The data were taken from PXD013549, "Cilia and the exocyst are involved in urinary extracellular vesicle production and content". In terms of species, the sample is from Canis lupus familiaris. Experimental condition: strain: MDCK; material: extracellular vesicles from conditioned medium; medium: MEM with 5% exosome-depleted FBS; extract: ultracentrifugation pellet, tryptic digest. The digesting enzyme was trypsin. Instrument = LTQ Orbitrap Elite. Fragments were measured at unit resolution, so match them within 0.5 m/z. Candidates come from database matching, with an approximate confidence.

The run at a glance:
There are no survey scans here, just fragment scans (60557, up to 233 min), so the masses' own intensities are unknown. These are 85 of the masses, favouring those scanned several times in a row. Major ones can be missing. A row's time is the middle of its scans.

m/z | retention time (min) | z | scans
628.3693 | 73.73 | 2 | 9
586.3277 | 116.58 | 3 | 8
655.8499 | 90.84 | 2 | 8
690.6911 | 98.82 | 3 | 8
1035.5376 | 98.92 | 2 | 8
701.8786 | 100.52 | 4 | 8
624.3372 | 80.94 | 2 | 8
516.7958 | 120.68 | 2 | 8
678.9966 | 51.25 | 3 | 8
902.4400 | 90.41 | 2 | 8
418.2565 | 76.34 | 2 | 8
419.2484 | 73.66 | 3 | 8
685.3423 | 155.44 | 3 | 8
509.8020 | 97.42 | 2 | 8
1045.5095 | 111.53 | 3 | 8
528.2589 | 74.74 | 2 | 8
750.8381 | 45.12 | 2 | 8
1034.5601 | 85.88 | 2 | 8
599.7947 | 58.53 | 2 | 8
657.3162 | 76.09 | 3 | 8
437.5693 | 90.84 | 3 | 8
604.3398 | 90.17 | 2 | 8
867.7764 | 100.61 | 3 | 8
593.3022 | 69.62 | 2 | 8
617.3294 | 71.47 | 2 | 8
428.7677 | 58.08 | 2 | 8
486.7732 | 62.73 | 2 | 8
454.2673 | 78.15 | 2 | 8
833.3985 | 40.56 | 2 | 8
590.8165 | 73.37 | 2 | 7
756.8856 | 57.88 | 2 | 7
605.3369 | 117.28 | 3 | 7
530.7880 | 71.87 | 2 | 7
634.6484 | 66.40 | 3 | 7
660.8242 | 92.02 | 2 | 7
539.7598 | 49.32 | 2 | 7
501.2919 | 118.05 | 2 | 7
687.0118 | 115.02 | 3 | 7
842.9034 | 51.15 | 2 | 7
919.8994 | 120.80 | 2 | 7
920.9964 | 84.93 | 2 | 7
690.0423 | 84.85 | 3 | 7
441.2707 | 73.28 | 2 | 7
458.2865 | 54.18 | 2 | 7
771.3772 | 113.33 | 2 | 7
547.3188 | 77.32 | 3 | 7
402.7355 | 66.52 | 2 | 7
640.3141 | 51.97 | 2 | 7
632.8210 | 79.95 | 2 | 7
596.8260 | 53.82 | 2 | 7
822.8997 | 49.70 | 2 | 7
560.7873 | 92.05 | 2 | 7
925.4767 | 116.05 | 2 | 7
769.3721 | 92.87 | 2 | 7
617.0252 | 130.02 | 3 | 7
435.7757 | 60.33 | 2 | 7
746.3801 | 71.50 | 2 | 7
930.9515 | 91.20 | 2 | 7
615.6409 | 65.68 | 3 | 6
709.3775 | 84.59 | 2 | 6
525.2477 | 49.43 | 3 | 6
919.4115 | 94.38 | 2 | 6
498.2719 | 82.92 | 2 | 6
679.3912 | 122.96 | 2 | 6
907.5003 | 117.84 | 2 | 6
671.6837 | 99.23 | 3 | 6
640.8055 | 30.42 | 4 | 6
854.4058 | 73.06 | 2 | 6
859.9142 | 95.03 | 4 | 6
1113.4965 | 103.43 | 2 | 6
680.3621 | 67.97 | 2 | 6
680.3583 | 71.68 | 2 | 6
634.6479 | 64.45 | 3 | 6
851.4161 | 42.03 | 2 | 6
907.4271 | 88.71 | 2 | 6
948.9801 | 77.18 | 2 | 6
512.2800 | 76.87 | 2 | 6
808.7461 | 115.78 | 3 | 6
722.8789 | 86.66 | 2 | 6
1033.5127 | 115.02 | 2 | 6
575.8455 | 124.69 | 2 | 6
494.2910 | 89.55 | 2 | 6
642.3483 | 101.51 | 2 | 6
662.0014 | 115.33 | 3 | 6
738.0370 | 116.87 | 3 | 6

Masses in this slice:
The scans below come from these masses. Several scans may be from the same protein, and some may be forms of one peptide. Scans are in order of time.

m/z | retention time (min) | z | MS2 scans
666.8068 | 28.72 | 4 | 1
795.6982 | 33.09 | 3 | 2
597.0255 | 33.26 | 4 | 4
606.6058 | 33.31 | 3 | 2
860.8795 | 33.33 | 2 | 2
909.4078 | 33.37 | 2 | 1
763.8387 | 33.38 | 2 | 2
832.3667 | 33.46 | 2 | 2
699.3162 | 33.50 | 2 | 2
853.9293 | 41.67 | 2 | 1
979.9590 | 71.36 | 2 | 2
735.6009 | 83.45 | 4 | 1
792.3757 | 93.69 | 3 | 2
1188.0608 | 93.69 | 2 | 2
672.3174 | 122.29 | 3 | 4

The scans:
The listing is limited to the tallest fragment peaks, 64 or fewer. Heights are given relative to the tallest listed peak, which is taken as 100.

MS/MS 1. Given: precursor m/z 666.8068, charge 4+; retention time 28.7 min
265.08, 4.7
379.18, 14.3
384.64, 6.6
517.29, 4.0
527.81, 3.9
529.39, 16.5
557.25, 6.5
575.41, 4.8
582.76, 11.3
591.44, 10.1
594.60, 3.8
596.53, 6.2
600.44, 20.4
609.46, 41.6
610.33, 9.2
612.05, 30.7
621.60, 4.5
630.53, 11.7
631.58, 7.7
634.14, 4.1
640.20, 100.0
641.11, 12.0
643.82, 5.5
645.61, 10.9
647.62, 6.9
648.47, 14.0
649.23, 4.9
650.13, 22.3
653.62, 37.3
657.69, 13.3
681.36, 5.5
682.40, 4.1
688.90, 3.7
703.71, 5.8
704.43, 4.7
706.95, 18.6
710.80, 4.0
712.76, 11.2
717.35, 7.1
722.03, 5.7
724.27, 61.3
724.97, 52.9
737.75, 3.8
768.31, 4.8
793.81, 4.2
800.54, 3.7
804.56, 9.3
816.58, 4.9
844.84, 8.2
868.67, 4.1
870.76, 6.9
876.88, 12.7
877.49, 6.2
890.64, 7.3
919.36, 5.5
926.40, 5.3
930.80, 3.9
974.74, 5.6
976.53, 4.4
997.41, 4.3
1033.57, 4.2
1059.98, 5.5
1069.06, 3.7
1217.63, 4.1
Possible peptides:
  SRGSGHSQEQPAPQPSGGDSSTPQER [99%]
Peak assignments:
529.39 → y4
582.76 → b18³⁺ or b6
609.46 → y12²⁺
612.05 → b12²⁺
630.53 → y5
650.13 → b20³⁺
722.03 → y14²⁺
724.27 → b14²⁺
804.56 → y7
816.58 → b16²⁺
844.84 → b17²⁺
974.74 → b20²⁺
976.53 → y9
1033.57 → y10
1217.63 → y12

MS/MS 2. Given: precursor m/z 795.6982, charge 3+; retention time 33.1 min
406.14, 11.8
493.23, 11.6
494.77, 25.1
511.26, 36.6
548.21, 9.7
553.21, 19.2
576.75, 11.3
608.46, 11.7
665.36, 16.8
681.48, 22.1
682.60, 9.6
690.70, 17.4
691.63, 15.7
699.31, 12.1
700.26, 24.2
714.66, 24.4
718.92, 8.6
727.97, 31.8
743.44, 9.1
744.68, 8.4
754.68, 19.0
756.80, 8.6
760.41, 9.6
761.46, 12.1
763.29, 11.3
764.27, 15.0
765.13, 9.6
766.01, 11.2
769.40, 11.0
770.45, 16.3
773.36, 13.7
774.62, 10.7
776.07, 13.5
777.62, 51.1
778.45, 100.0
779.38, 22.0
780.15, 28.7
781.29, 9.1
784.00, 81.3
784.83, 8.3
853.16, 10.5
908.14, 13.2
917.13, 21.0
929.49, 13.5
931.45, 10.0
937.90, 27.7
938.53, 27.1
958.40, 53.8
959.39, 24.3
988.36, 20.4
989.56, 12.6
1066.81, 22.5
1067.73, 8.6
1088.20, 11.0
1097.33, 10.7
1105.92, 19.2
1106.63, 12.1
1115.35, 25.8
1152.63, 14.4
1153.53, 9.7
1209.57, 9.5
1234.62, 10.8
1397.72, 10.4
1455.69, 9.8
Possible peptides:
  RPGAEPGHEGSTGH(cam)YNQYSQR [40%]
  RPGAEPGH(cam)EGSTGHYNQYSQR [30%]
  RPGAEPGHE(cam)GSTGHYNQYSQR [5%]
Peak assignments (top candidate):
493.23 → b5-H2O
494.77 → b10²⁺
511.26 → b5
553.21 → y4
576.75 → y8²⁺
608.46 → b13-H2O²⁺ or b6
665.36 → b7
699.31 → y11²⁺
714.66 → b14²⁺
727.97 → y12²⁺
853.16 → b16²⁺
917.13 → b17²⁺
931.45 → b9
937.90 → y16²⁺
958.40 → y7
959.39 → y7 13C
988.36 → b10
1105.92 → b20²⁺ or y20-H2O²⁺
1152.63 → y8
1153.53 → y8 13C
1209.57 → y9
1397.72 → y11

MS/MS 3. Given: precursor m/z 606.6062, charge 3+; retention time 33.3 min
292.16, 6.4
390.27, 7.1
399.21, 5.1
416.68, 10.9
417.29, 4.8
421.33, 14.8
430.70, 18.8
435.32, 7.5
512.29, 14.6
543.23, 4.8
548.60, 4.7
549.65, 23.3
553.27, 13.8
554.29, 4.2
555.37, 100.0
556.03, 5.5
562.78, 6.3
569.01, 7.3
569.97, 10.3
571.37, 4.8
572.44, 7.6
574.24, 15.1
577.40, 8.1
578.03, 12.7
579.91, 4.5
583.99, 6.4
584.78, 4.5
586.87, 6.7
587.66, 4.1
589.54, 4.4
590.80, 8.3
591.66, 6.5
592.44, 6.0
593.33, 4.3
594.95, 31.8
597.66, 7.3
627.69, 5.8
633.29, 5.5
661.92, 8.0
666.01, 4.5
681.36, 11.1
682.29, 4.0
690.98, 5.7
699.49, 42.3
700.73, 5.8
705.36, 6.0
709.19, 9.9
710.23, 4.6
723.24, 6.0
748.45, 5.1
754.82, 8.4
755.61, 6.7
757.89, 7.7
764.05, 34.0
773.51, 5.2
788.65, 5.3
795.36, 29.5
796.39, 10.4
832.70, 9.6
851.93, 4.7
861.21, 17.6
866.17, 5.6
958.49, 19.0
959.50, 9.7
Possible peptides:
  PGHEGSTGHYNQYSQR [99%]
Peak assignments:
292.16 → b3
390.27 → y3
421.33 → b4
430.70 → b9²⁺
512.29 → b10²⁺
553.27 → y4
554.29 → y4 13C
555.37 → y14³⁺
574.24 → y15³⁺
633.29 → b12²⁺
681.36 → y5
682.29 → y5 13C
699.49 → y12²⁺
705.36 → b8-H2O
723.24 → b8
754.82 → y13-H2O²⁺
764.05 → y13²⁺
795.36 → y6
796.39 → y6 13C
832.70 → y14²⁺
861.21 → y15²⁺
958.49 → y7
959.50 → y7 13C

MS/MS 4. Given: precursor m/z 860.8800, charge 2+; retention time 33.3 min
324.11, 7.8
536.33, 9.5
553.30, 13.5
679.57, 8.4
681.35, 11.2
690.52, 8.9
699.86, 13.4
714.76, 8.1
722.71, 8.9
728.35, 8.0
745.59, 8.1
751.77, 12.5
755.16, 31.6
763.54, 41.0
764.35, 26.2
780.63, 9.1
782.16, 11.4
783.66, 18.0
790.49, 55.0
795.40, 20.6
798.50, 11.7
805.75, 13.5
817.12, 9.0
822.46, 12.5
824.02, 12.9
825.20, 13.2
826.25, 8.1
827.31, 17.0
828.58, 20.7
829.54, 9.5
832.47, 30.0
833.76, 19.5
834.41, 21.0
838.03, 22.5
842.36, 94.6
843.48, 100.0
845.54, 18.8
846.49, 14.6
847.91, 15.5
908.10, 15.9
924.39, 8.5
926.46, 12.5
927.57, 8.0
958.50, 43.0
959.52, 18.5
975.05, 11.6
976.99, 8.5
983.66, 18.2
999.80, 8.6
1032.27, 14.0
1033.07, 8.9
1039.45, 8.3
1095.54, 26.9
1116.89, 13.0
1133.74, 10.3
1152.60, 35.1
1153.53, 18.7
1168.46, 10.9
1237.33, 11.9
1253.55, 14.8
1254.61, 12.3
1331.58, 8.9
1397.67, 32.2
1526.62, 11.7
Relative to scan 3, this peptide measures about 97.05 Da lighter. The peaks in common include scan 3's y4, y5, y6, y7 and y14²⁺. Moved by the same mass: that scan's b4 to 324.11 (b3 here).
Possible peptides:
  GHEGSTGHYNQYSQR [99%]
Peak assignments:
324.11 → b3
536.33 → y4-NH3
553.30 → y4
681.35 → y5
755.16 → y13-H2O²⁺
763.54 → b8 or y13²⁺
795.40 → y6
832.47 → y14²⁺
926.46 → b9
927.57 → b9 13C
958.50 → y7
959.52 → y7 13C
1095.54 → y8
1152.60 → y9
1153.53 → y9 13C
1168.46 → b11
1253.55 → y10
1254.61 → y10 13C
1331.58 → b12
1397.67 → y12
1526.62 → y13

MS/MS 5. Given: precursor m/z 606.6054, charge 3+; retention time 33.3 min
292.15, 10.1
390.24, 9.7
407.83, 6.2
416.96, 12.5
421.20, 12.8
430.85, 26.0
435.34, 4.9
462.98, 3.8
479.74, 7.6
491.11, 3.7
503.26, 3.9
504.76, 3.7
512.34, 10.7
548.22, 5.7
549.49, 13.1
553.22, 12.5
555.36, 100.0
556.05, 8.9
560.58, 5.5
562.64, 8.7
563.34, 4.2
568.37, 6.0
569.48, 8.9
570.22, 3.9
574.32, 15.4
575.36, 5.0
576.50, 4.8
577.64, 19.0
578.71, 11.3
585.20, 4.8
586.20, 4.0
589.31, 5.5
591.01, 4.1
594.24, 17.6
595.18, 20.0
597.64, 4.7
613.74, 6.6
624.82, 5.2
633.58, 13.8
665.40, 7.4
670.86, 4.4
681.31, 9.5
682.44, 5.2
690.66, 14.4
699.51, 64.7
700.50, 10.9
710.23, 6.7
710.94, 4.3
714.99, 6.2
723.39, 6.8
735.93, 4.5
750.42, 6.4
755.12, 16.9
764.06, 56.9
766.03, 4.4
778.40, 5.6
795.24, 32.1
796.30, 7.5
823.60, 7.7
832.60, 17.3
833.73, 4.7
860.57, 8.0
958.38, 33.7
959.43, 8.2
Same precursor as scan 3 and at about the same time. Recurring here: scan 3's y5, y6, y7, y12²⁺, y13²⁺, y14²⁺, y14³⁺ and y15³⁺.
Possible peptides:
  PGHEGSTGHYNQYSQR [99%]
Peak assignments:
292.15 → b3
390.24 → y3
421.20 → b4
430.85 → b9²⁺
479.74 → y7²⁺
512.34 → b10²⁺
553.22 → y4
555.36 → y14³⁺
569.48 → b11²⁺
574.32 → y15³⁺
633.58 → b12²⁺
670.86 → y11²⁺
681.31 → y5
682.44 → y5 13C
699.51 → y12²⁺
723.39 → b8
764.06 → y13²⁺
795.24 → y6
796.30 → y6 13C
832.60 → y14²⁺
958.38 → y7
959.43 → y7 13C

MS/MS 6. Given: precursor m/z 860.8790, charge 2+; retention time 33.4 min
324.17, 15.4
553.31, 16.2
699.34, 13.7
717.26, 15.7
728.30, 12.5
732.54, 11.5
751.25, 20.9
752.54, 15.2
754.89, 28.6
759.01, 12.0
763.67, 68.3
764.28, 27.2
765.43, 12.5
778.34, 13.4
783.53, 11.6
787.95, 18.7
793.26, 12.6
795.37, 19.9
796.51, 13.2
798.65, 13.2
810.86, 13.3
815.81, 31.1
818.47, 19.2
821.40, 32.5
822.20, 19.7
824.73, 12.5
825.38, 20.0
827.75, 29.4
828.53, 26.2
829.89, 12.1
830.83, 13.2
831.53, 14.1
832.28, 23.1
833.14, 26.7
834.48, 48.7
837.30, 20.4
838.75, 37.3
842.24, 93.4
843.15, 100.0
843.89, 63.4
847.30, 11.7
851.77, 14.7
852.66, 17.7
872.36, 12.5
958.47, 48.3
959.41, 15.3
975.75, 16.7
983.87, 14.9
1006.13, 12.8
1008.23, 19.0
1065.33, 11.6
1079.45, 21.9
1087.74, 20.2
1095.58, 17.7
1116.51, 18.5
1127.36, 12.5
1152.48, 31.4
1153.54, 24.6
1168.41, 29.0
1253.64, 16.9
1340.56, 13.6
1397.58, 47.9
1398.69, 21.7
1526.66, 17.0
Same precursor as scan 4 and at about the same time. The peaks in common include that scan's y6, y7, y8, y9, y10, y12, y13 and y14²⁺.
Possible peptides:
  GHEGSTGHYNQYSQR [99%]
Peak assignments:
324.17 → b3
553.31 → y4
699.34 → y12²⁺
763.67 → y13²⁺
778.34 → y6-NH3
795.37 → y6
796.51 → y6 13C
832.28 → y14²⁺
851.77 → prec-H2O²⁺
958.47 → y7
959.41 → y7 13C
1095.58 → y8
1152.48 → y9
1153.54 → y9 13C
1168.41 → b11
1253.64 → y10
1340.56 → y11
1397.58 → y12
1398.69 → y12 13C
1526.66 → y13

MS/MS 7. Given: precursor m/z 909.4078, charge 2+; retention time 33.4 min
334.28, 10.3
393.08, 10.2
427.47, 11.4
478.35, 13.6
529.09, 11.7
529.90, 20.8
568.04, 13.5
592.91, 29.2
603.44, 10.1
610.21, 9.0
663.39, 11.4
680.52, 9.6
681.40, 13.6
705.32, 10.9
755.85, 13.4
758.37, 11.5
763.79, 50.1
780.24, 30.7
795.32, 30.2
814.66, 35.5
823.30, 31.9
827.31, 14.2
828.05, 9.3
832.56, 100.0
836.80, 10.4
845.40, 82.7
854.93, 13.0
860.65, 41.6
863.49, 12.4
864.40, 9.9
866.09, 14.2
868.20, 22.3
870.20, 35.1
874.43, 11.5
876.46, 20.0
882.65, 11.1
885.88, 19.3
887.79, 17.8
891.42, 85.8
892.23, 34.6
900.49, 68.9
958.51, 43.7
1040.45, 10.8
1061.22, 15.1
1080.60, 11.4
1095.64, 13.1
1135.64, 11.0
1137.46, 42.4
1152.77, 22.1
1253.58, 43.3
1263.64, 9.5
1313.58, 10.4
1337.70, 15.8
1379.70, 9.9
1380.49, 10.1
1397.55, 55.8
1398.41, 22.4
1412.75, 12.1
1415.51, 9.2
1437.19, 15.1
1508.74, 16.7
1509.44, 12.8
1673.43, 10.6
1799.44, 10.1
Same neutral mass as scan 3, in a different charge state and at about the same time. Recurring here: that scan's y5, y6, y7, y13²⁺ and y14²⁺.
Possible peptides:
  PGHEGSTGHYNQYSQR [99%]
Peak assignments:
393.08 → a4
478.35 → b5
663.39 → y5-H2O
681.40 → y5
705.32 → b8-H2O
758.37 → b14²⁺
763.79 → y13²⁺
795.32 → y6
832.56 → y14²⁺
860.65 → y15²⁺ or b9
900.49 → prec-H2O²⁺
958.51 → y7
1095.64 → y8
1137.46 → b11
1152.77 → y9
1253.58 → y10
1379.70 → y12-H2O
1397.55 → y12
1398.41 → y12 13C
1508.74 → y13-H2O

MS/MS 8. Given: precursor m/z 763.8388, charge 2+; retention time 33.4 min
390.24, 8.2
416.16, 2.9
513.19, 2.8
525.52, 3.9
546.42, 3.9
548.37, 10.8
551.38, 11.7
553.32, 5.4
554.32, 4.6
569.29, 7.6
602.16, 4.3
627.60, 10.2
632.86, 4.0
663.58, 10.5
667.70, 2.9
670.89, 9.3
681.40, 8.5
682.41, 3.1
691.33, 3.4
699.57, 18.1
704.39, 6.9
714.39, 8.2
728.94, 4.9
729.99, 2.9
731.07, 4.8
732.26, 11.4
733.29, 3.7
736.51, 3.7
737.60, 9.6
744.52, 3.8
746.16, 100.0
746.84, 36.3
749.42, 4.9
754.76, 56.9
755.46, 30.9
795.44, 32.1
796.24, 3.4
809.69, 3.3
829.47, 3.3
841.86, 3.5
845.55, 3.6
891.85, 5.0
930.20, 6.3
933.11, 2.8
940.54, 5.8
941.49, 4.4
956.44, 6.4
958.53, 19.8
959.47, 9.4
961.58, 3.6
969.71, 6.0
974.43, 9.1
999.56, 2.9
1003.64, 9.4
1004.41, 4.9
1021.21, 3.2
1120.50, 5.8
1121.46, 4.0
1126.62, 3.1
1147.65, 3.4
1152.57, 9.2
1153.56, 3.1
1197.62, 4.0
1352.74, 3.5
Relative to scan 6, this peptide measures about 194.08 Da lighter. The peaks in common include scan 6's y4, y6, y7, y9 and y12²⁺. Moved by the same mass: that scan's b11 to 974.43 (b9 here).
Possible peptides:
  EGSTGHYNQYSQR [99%]
Peak assignments:
390.24 → y3
548.37 → y8²⁺
551.38 → b6-H2O
553.32 → y4
569.29 → b6
627.60 → y10²⁺
670.89 → y11²⁺
681.40 → y5
682.41 → y5 13C
699.57 → y12²⁺
704.39 → a7
714.39 → b7-H2O
732.26 → b7
733.29 → b7 13C
754.76 → prec-H2O²⁺
795.44 → y6
940.54 → y7-H2O
956.44 → b9-H2O
958.53 → y7
959.47 → y7 13C
974.43 → b9
1120.50 → b10-NH3
1121.46 → b10-NH3 13C
1152.57 → y9
1153.56 → y9 13C
1352.74 → b12

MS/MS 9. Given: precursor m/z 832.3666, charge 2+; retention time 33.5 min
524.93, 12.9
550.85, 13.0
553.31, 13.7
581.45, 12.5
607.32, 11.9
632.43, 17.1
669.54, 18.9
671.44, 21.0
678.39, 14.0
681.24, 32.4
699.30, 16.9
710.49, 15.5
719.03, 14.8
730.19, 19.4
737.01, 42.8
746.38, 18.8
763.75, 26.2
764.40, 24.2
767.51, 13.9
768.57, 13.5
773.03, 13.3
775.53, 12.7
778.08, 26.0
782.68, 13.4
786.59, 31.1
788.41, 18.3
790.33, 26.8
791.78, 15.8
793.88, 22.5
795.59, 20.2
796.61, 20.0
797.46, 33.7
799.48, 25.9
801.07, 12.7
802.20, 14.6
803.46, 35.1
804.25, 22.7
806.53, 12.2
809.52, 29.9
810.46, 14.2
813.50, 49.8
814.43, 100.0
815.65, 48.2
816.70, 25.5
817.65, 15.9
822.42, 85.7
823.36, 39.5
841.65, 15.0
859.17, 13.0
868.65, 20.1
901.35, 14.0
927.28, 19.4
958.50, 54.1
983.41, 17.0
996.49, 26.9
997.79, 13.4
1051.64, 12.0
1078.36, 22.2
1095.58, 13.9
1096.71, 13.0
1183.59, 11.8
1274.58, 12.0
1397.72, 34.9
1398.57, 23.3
Relative to scan 6, the neutral mass is about 57.02 Da lighter. Recurring here: scan 6's y4, y6, y7, y8 and y12.
Possible peptides:
  HEGSTGHYNQYSQR [99%]
Peak assignments:
553.31 → y4
681.24 → y5
795.59 → y6
958.50 → y7
983.41 → b9
1095.58 → y8
1274.58 → b11
1397.72 → y12
1398.57 → y12 13C

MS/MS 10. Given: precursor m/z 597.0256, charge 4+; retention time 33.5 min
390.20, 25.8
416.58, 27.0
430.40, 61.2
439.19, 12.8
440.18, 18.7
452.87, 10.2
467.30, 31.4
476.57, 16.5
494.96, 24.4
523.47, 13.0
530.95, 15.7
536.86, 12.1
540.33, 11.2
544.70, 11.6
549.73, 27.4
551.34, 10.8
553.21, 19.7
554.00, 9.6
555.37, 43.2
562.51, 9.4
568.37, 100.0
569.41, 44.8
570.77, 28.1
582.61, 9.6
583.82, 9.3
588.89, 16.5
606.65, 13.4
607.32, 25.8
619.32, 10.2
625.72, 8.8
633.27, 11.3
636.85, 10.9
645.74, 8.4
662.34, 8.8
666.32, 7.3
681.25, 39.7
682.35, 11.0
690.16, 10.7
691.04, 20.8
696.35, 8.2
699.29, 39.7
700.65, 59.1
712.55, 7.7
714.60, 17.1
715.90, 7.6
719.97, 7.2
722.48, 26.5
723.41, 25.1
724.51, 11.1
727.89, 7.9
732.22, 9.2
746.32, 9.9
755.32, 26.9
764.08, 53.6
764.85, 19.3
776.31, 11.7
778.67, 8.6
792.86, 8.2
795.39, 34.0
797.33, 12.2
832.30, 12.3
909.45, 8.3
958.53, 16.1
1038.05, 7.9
Compared with scan 7, the neutral mass is about 567.27 Da heavier. Shared peaks include that scan's y5, y6, y7, y13²⁺ and y14²⁺.
Possible peptides:
  (cam)-RPGAEPGHEGSTGHYNQYSQR [70%]
Peak assignments:
390.20 → y3
430.40 → b8²⁺
439.19 → b4
494.96 → b9²⁺
523.47 → b10²⁺
553.21 → y4
555.37 → y14³⁺
568.37 → b5
569.41 → b5 13C
645.74 → b13²⁺
666.32 → b18³⁺
681.25 → y5
682.35 → y5 13C
699.29 → y12²⁺
714.60 → b14²⁺
722.48 → b7
764.08 → y13²⁺
795.39 → y6
832.30 → y14²⁺
909.45 → y16²⁺
958.53 → y7
1038.05 → y19²⁺

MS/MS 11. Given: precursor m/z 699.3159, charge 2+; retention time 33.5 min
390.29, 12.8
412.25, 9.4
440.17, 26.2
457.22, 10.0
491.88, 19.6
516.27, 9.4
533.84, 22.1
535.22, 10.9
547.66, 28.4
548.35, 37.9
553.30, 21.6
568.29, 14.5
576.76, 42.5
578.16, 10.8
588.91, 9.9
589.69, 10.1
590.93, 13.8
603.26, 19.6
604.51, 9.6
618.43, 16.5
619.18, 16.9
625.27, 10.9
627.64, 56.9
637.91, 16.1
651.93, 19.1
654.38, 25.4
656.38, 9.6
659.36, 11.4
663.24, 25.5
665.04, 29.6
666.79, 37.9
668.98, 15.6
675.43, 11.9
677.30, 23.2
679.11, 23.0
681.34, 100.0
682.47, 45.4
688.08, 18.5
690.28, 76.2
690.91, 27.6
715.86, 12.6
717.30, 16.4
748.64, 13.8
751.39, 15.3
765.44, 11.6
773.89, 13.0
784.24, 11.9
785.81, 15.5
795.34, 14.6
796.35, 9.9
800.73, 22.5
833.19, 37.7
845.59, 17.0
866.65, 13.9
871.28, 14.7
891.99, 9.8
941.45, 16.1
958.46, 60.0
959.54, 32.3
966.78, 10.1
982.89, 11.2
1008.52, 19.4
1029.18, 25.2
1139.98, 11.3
Against scan 8, the neutral mass is about 129.05 Da lighter. Recurring here: scan 8's y3, y4, y5, y6, y7 and y10²⁺. Shifted by that mass: that scan's b6 to 440.17 (b5 here), b7 to 603.26 (b6 here).
Possible peptides:
  GSTGHYNQYSQR [99%]
Peak assignments:
390.29 → y3
412.25 → a5
440.17 → b5
548.35 → y8²⁺ or b10²⁺
553.30 → y4
576.76 → y9²⁺
603.26 → b6
627.64 → y10²⁺
681.34 → y5
682.47 → y5 13C
690.28 → prec-H2O²⁺
717.30 → b7
795.34 → y6
941.45 → y7-NH3
958.46 → y7
959.54 → y7 13C
1008.52 → b9

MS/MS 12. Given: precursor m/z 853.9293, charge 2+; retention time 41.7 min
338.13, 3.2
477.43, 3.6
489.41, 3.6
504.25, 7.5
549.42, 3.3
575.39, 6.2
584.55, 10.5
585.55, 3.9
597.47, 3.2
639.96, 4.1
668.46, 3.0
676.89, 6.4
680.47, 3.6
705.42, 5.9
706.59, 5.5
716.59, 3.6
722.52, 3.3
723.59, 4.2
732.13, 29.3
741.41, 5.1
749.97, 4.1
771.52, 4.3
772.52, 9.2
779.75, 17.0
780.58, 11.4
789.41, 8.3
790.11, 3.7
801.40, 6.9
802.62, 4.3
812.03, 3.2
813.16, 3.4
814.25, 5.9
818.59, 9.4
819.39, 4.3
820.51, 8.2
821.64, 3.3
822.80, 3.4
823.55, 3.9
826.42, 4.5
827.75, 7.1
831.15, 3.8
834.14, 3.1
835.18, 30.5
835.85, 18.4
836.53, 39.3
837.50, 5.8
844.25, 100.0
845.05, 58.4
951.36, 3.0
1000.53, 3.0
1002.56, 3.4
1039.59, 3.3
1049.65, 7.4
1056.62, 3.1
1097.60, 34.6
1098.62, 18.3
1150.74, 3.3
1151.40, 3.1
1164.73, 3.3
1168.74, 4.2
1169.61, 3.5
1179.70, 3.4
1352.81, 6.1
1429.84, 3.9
Possible peptides:
  EDALNDTKDSETKLK [99%]
Peak assignments:
489.41 → y4
705.42 → y6
732.13 → y13²⁺
741.41 → b7-H2O
789.41 → y14²⁺
820.51 → y7
821.64 → y7 13C
1002.56 → b9
1049.65 → y9
1164.73 → y10

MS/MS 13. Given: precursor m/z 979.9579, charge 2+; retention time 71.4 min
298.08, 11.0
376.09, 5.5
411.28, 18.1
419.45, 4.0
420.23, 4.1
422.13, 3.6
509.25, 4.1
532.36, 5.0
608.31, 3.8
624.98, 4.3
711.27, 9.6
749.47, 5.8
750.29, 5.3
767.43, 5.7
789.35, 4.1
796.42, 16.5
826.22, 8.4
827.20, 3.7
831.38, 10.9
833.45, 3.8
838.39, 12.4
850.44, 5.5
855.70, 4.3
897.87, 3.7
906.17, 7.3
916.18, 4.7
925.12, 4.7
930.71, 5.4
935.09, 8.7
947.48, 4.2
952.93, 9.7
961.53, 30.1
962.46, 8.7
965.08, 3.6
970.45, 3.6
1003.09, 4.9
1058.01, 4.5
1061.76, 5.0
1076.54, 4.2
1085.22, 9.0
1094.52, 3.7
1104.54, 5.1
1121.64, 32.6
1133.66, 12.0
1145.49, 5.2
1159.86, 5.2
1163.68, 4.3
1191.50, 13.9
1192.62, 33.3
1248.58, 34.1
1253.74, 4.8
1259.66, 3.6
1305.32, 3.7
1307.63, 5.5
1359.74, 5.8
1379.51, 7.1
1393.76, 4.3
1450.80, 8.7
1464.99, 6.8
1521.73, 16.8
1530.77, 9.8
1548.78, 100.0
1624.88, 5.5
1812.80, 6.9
Possible peptides:
  C(cam)HLPGSDAPLDC(cam)STLTSK [99%]
Peak assignments:
298.08 → b2
411.28 → b3
532.36 → y5-NH3
749.47 → b7-H2O
767.43 → b7
796.42 → y7
831.38 → y16²⁺
838.39 → b8
1104.54 → y10-NH3
1121.64 → y10
1145.49 → b11-H2O
1163.68 → b11
1192.62 → y11
1307.63 → y12
1530.77 → y15-H2O
1548.78 → y15
1624.88 → b15
1812.80 → b17

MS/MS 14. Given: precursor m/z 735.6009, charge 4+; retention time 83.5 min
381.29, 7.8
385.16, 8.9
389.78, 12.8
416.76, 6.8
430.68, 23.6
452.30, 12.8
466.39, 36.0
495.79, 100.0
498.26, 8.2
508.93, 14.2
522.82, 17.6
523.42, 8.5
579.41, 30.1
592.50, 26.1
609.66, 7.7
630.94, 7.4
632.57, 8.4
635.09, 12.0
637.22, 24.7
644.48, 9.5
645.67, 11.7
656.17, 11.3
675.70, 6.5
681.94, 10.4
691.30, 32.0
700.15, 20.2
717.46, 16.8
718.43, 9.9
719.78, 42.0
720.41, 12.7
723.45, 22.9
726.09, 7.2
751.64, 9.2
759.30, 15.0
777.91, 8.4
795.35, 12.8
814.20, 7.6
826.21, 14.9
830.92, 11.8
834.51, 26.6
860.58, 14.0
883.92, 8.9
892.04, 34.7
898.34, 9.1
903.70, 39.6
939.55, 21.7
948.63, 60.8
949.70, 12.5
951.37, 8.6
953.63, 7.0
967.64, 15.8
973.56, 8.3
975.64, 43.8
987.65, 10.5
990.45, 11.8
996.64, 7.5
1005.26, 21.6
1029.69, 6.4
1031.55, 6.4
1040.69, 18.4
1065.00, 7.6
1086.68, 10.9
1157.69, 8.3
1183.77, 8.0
Possible peptides:
  ALVRPGEHALLDNDGLYDPDC(cam)DRDGR [90%]
Peak assignments:
389.78 → y6²⁺
430.68 → b8²⁺
466.39 → b9²⁺
495.79 → y8²⁺
522.82 → b10²⁺
579.41 → b11²⁺
691.30 → y11²⁺
719.78 → y12²⁺
723.45 → b7
751.64 → b14²⁺
834.51 → y14²⁺
860.58 → b8
892.04 → y15²⁺
903.70 → b24³⁺
948.63 → y16²⁺
975.64 → b18²⁺
990.45 → y8
1005.26 → y17²⁺
1031.55 → y18-H2O²⁺
1040.69 → y18²⁺
1157.69 → b11

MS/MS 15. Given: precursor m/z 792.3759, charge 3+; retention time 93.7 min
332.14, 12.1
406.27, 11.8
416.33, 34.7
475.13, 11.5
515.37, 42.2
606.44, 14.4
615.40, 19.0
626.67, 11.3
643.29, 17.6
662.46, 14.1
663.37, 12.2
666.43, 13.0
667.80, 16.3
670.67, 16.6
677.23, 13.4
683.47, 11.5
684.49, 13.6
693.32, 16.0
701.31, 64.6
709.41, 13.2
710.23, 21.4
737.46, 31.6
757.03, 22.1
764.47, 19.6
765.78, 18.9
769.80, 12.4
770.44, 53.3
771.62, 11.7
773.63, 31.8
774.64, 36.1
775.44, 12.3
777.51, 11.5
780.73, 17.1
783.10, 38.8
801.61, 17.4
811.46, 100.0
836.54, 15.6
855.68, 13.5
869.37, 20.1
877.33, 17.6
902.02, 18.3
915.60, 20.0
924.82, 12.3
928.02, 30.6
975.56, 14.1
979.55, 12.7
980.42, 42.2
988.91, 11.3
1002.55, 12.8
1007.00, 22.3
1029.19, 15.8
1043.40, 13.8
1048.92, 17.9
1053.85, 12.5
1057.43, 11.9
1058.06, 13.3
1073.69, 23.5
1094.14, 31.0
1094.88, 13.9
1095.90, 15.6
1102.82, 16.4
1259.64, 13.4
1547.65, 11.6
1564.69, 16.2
Possible peptides:
  (cam)-C(cam)QEILSVDC(cam)SSNNPAQVQLR [30%]
  C(cam)QE(cam)ILSVDC(cam)SSNNPAQVQLR [10%]
Peak assignments (top candidate):
406.27 → y7²⁺
416.33 → y3
475.13 → b3
515.37 → y4
643.29 → y5
701.31 → b5
770.44 → b6-H2O
771.62 → b6-H2O 13C
783.10 → b13²⁺
811.46 → y7
869.37 → b7-H2O
980.42 → b17²⁺
1002.55 → b8
1564.69 → b13

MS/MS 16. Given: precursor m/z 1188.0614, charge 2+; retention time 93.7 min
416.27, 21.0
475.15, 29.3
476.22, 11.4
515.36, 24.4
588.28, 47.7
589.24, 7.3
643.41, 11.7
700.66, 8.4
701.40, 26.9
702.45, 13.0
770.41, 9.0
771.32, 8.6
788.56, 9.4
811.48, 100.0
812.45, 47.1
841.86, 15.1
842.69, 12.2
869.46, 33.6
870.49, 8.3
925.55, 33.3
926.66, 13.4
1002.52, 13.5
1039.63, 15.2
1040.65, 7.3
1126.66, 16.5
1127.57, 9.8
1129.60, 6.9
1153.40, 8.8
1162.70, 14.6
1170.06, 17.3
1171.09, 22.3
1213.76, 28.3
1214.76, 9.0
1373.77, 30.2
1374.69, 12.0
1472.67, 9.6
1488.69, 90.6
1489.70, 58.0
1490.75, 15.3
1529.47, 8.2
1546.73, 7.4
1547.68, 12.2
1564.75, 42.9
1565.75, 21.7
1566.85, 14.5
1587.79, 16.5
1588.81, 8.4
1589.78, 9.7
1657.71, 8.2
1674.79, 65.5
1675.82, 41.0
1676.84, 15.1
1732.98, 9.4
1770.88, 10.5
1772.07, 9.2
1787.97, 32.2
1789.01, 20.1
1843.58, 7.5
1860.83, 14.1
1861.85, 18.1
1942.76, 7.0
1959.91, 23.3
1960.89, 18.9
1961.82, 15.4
Possible peptides:
  (cam)-C(cam)QEILSVDC(cam)SSNNPAQVQLR [70%]
Peak assignments:
416.27 → y3
475.15 → b3
476.22 → b3 13C
515.36 → y4
588.28 → b4
589.24 → b4 13C
643.41 → y5
701.40 → b5
702.45 → b5 13C
770.41 → b6-H2O
788.56 → b6
811.48 → y7
812.45 → y7 13C
869.46 → b7-H2O
925.55 → y8
926.66 → y8 13C
1002.52 → b8
1039.63 → y9
1040.65 → y9 13C
1126.66 → y10
1127.57 → y10 13C
1162.70 → b9
1213.76 → y11
1214.76 → y11 13C
1373.77 → y12
1374.69 → y12 13C
1488.69 → y13
1489.70 → y13 13C
1546.73 → b13-H2O
1547.68 → b13-NH3
1564.75 → b13
1565.75 → b13 13C
1587.79 → y14
1588.81 → y14 13C
1657.71 → y15-NH3
1674.79 → y15
1675.82 → y15 13C
1770.88 → y16-NH3
1772.07 → y16-NH3 13C
1787.97 → y16
1789.01 → y16 13C
1860.83 → b16
1861.85 → b16 13C
1942.76 → b17-NH3
1959.91 → b17
1960.89 → b17 13C

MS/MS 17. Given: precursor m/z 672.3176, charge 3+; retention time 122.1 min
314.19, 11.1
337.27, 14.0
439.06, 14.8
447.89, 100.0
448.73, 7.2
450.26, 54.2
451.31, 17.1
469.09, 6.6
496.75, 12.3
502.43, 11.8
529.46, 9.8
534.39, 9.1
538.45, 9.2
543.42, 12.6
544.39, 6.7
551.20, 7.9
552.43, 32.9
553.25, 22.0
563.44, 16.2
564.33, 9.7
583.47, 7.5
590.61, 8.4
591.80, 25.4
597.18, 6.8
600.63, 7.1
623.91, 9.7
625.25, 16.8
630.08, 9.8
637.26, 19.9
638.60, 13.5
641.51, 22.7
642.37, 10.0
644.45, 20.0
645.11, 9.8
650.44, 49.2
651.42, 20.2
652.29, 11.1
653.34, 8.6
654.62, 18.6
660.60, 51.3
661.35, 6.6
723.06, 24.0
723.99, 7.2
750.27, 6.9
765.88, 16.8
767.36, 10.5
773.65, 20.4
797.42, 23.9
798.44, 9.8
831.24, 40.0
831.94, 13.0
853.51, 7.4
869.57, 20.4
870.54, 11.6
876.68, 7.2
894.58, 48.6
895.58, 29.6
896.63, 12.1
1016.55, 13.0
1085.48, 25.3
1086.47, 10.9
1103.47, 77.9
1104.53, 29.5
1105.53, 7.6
Possible peptides:
  EPQDTYHYSPFSLFQR [99%]
Peak assignments:
337.27 → b3-H2O
447.89 → y7²⁺
450.26 → y3
451.31 → y3 13C
552.43 → b9-H2O²⁺
563.44 → y4
597.18 → y14³⁺
641.51 → y10²⁺
650.44 → y5
651.42 → y5 13C
723.06 → y11²⁺
773.65 → y12²⁺
797.42 → y6
798.44 → y6 13C
831.24 → y13²⁺
853.51 → b7-H2O
876.68 → y7-H2O
894.58 → y7
895.58 → y7 13C
1103.47 → b9-H2O
1104.53 → b9-H2O 13C

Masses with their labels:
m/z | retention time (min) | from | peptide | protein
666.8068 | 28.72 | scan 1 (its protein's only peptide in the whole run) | SRGSGHSQEQPAPQPSGGDSSTPQER | CASKIN2 (rests on one peptide)
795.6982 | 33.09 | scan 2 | RPGAEPGHEGSTGH(cam)YNQYSQR (only a guess) | FN1, if the peptide is right
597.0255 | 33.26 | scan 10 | (cam)-RPGAEPGHEGSTGHYNQYSQR (uncertain) | FN1, if the peptide is right
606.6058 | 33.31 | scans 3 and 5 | PGHEGSTGHYNQYSQR | FN1
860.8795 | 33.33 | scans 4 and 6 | GHEGSTGHYNQYSQR | FN1
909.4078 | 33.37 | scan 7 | PGHEGSTGHYNQYSQR | FN1
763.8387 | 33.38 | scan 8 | EGSTGHYNQYSQR | FN1
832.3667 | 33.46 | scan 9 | HEGSTGHYNQYSQR | FN1
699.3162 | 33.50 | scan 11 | GSTGHYNQYSQR | FN1
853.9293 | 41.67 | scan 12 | EDALNDTKDSETKLK | CLU
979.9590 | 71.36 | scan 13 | C(cam)HLPGSDAPLDC(cam)STLTSK | TACSTD2
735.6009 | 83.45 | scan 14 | ALVRPGEHALLDNDGLYDPDC(cam)DRDGR | TACSTD2
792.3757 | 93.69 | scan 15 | (cam)-C(cam)QEILSVDC(cam)SSNNPAQVQLR (only a guess) | CLU, if the peptide is right
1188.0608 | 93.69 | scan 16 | (cam)-C(cam)QEILSVDC(cam)SSNNPAQVQLR (uncertain) | CLU, if the peptide is right
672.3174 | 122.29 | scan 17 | EPQDTYHYSPFSLFQR | CLU

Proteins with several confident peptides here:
- Scans 3, 4, 5, 6, 7, 8, 9 and 11: 5 peptides of Fibronectin (FN1, Q28275). These scans cover residues 2163-2178 of its 2208 residues. Scans 2 and 10 may belong here too.
- Scans 12 and 17: 2 peptides of Clusterin (CLU, P25473). These scans cover residues 82-96 and 199-214 of its 445 residues. Scans 15 and 16 may belong here too.
- Scans 13 and 14: 2 peptides of Tumor-associated calcium signal transducer 2 (TACSTD2, A0A8I3MTE4). These scans cover residues 63-80 and 95-120 of its 390 residues.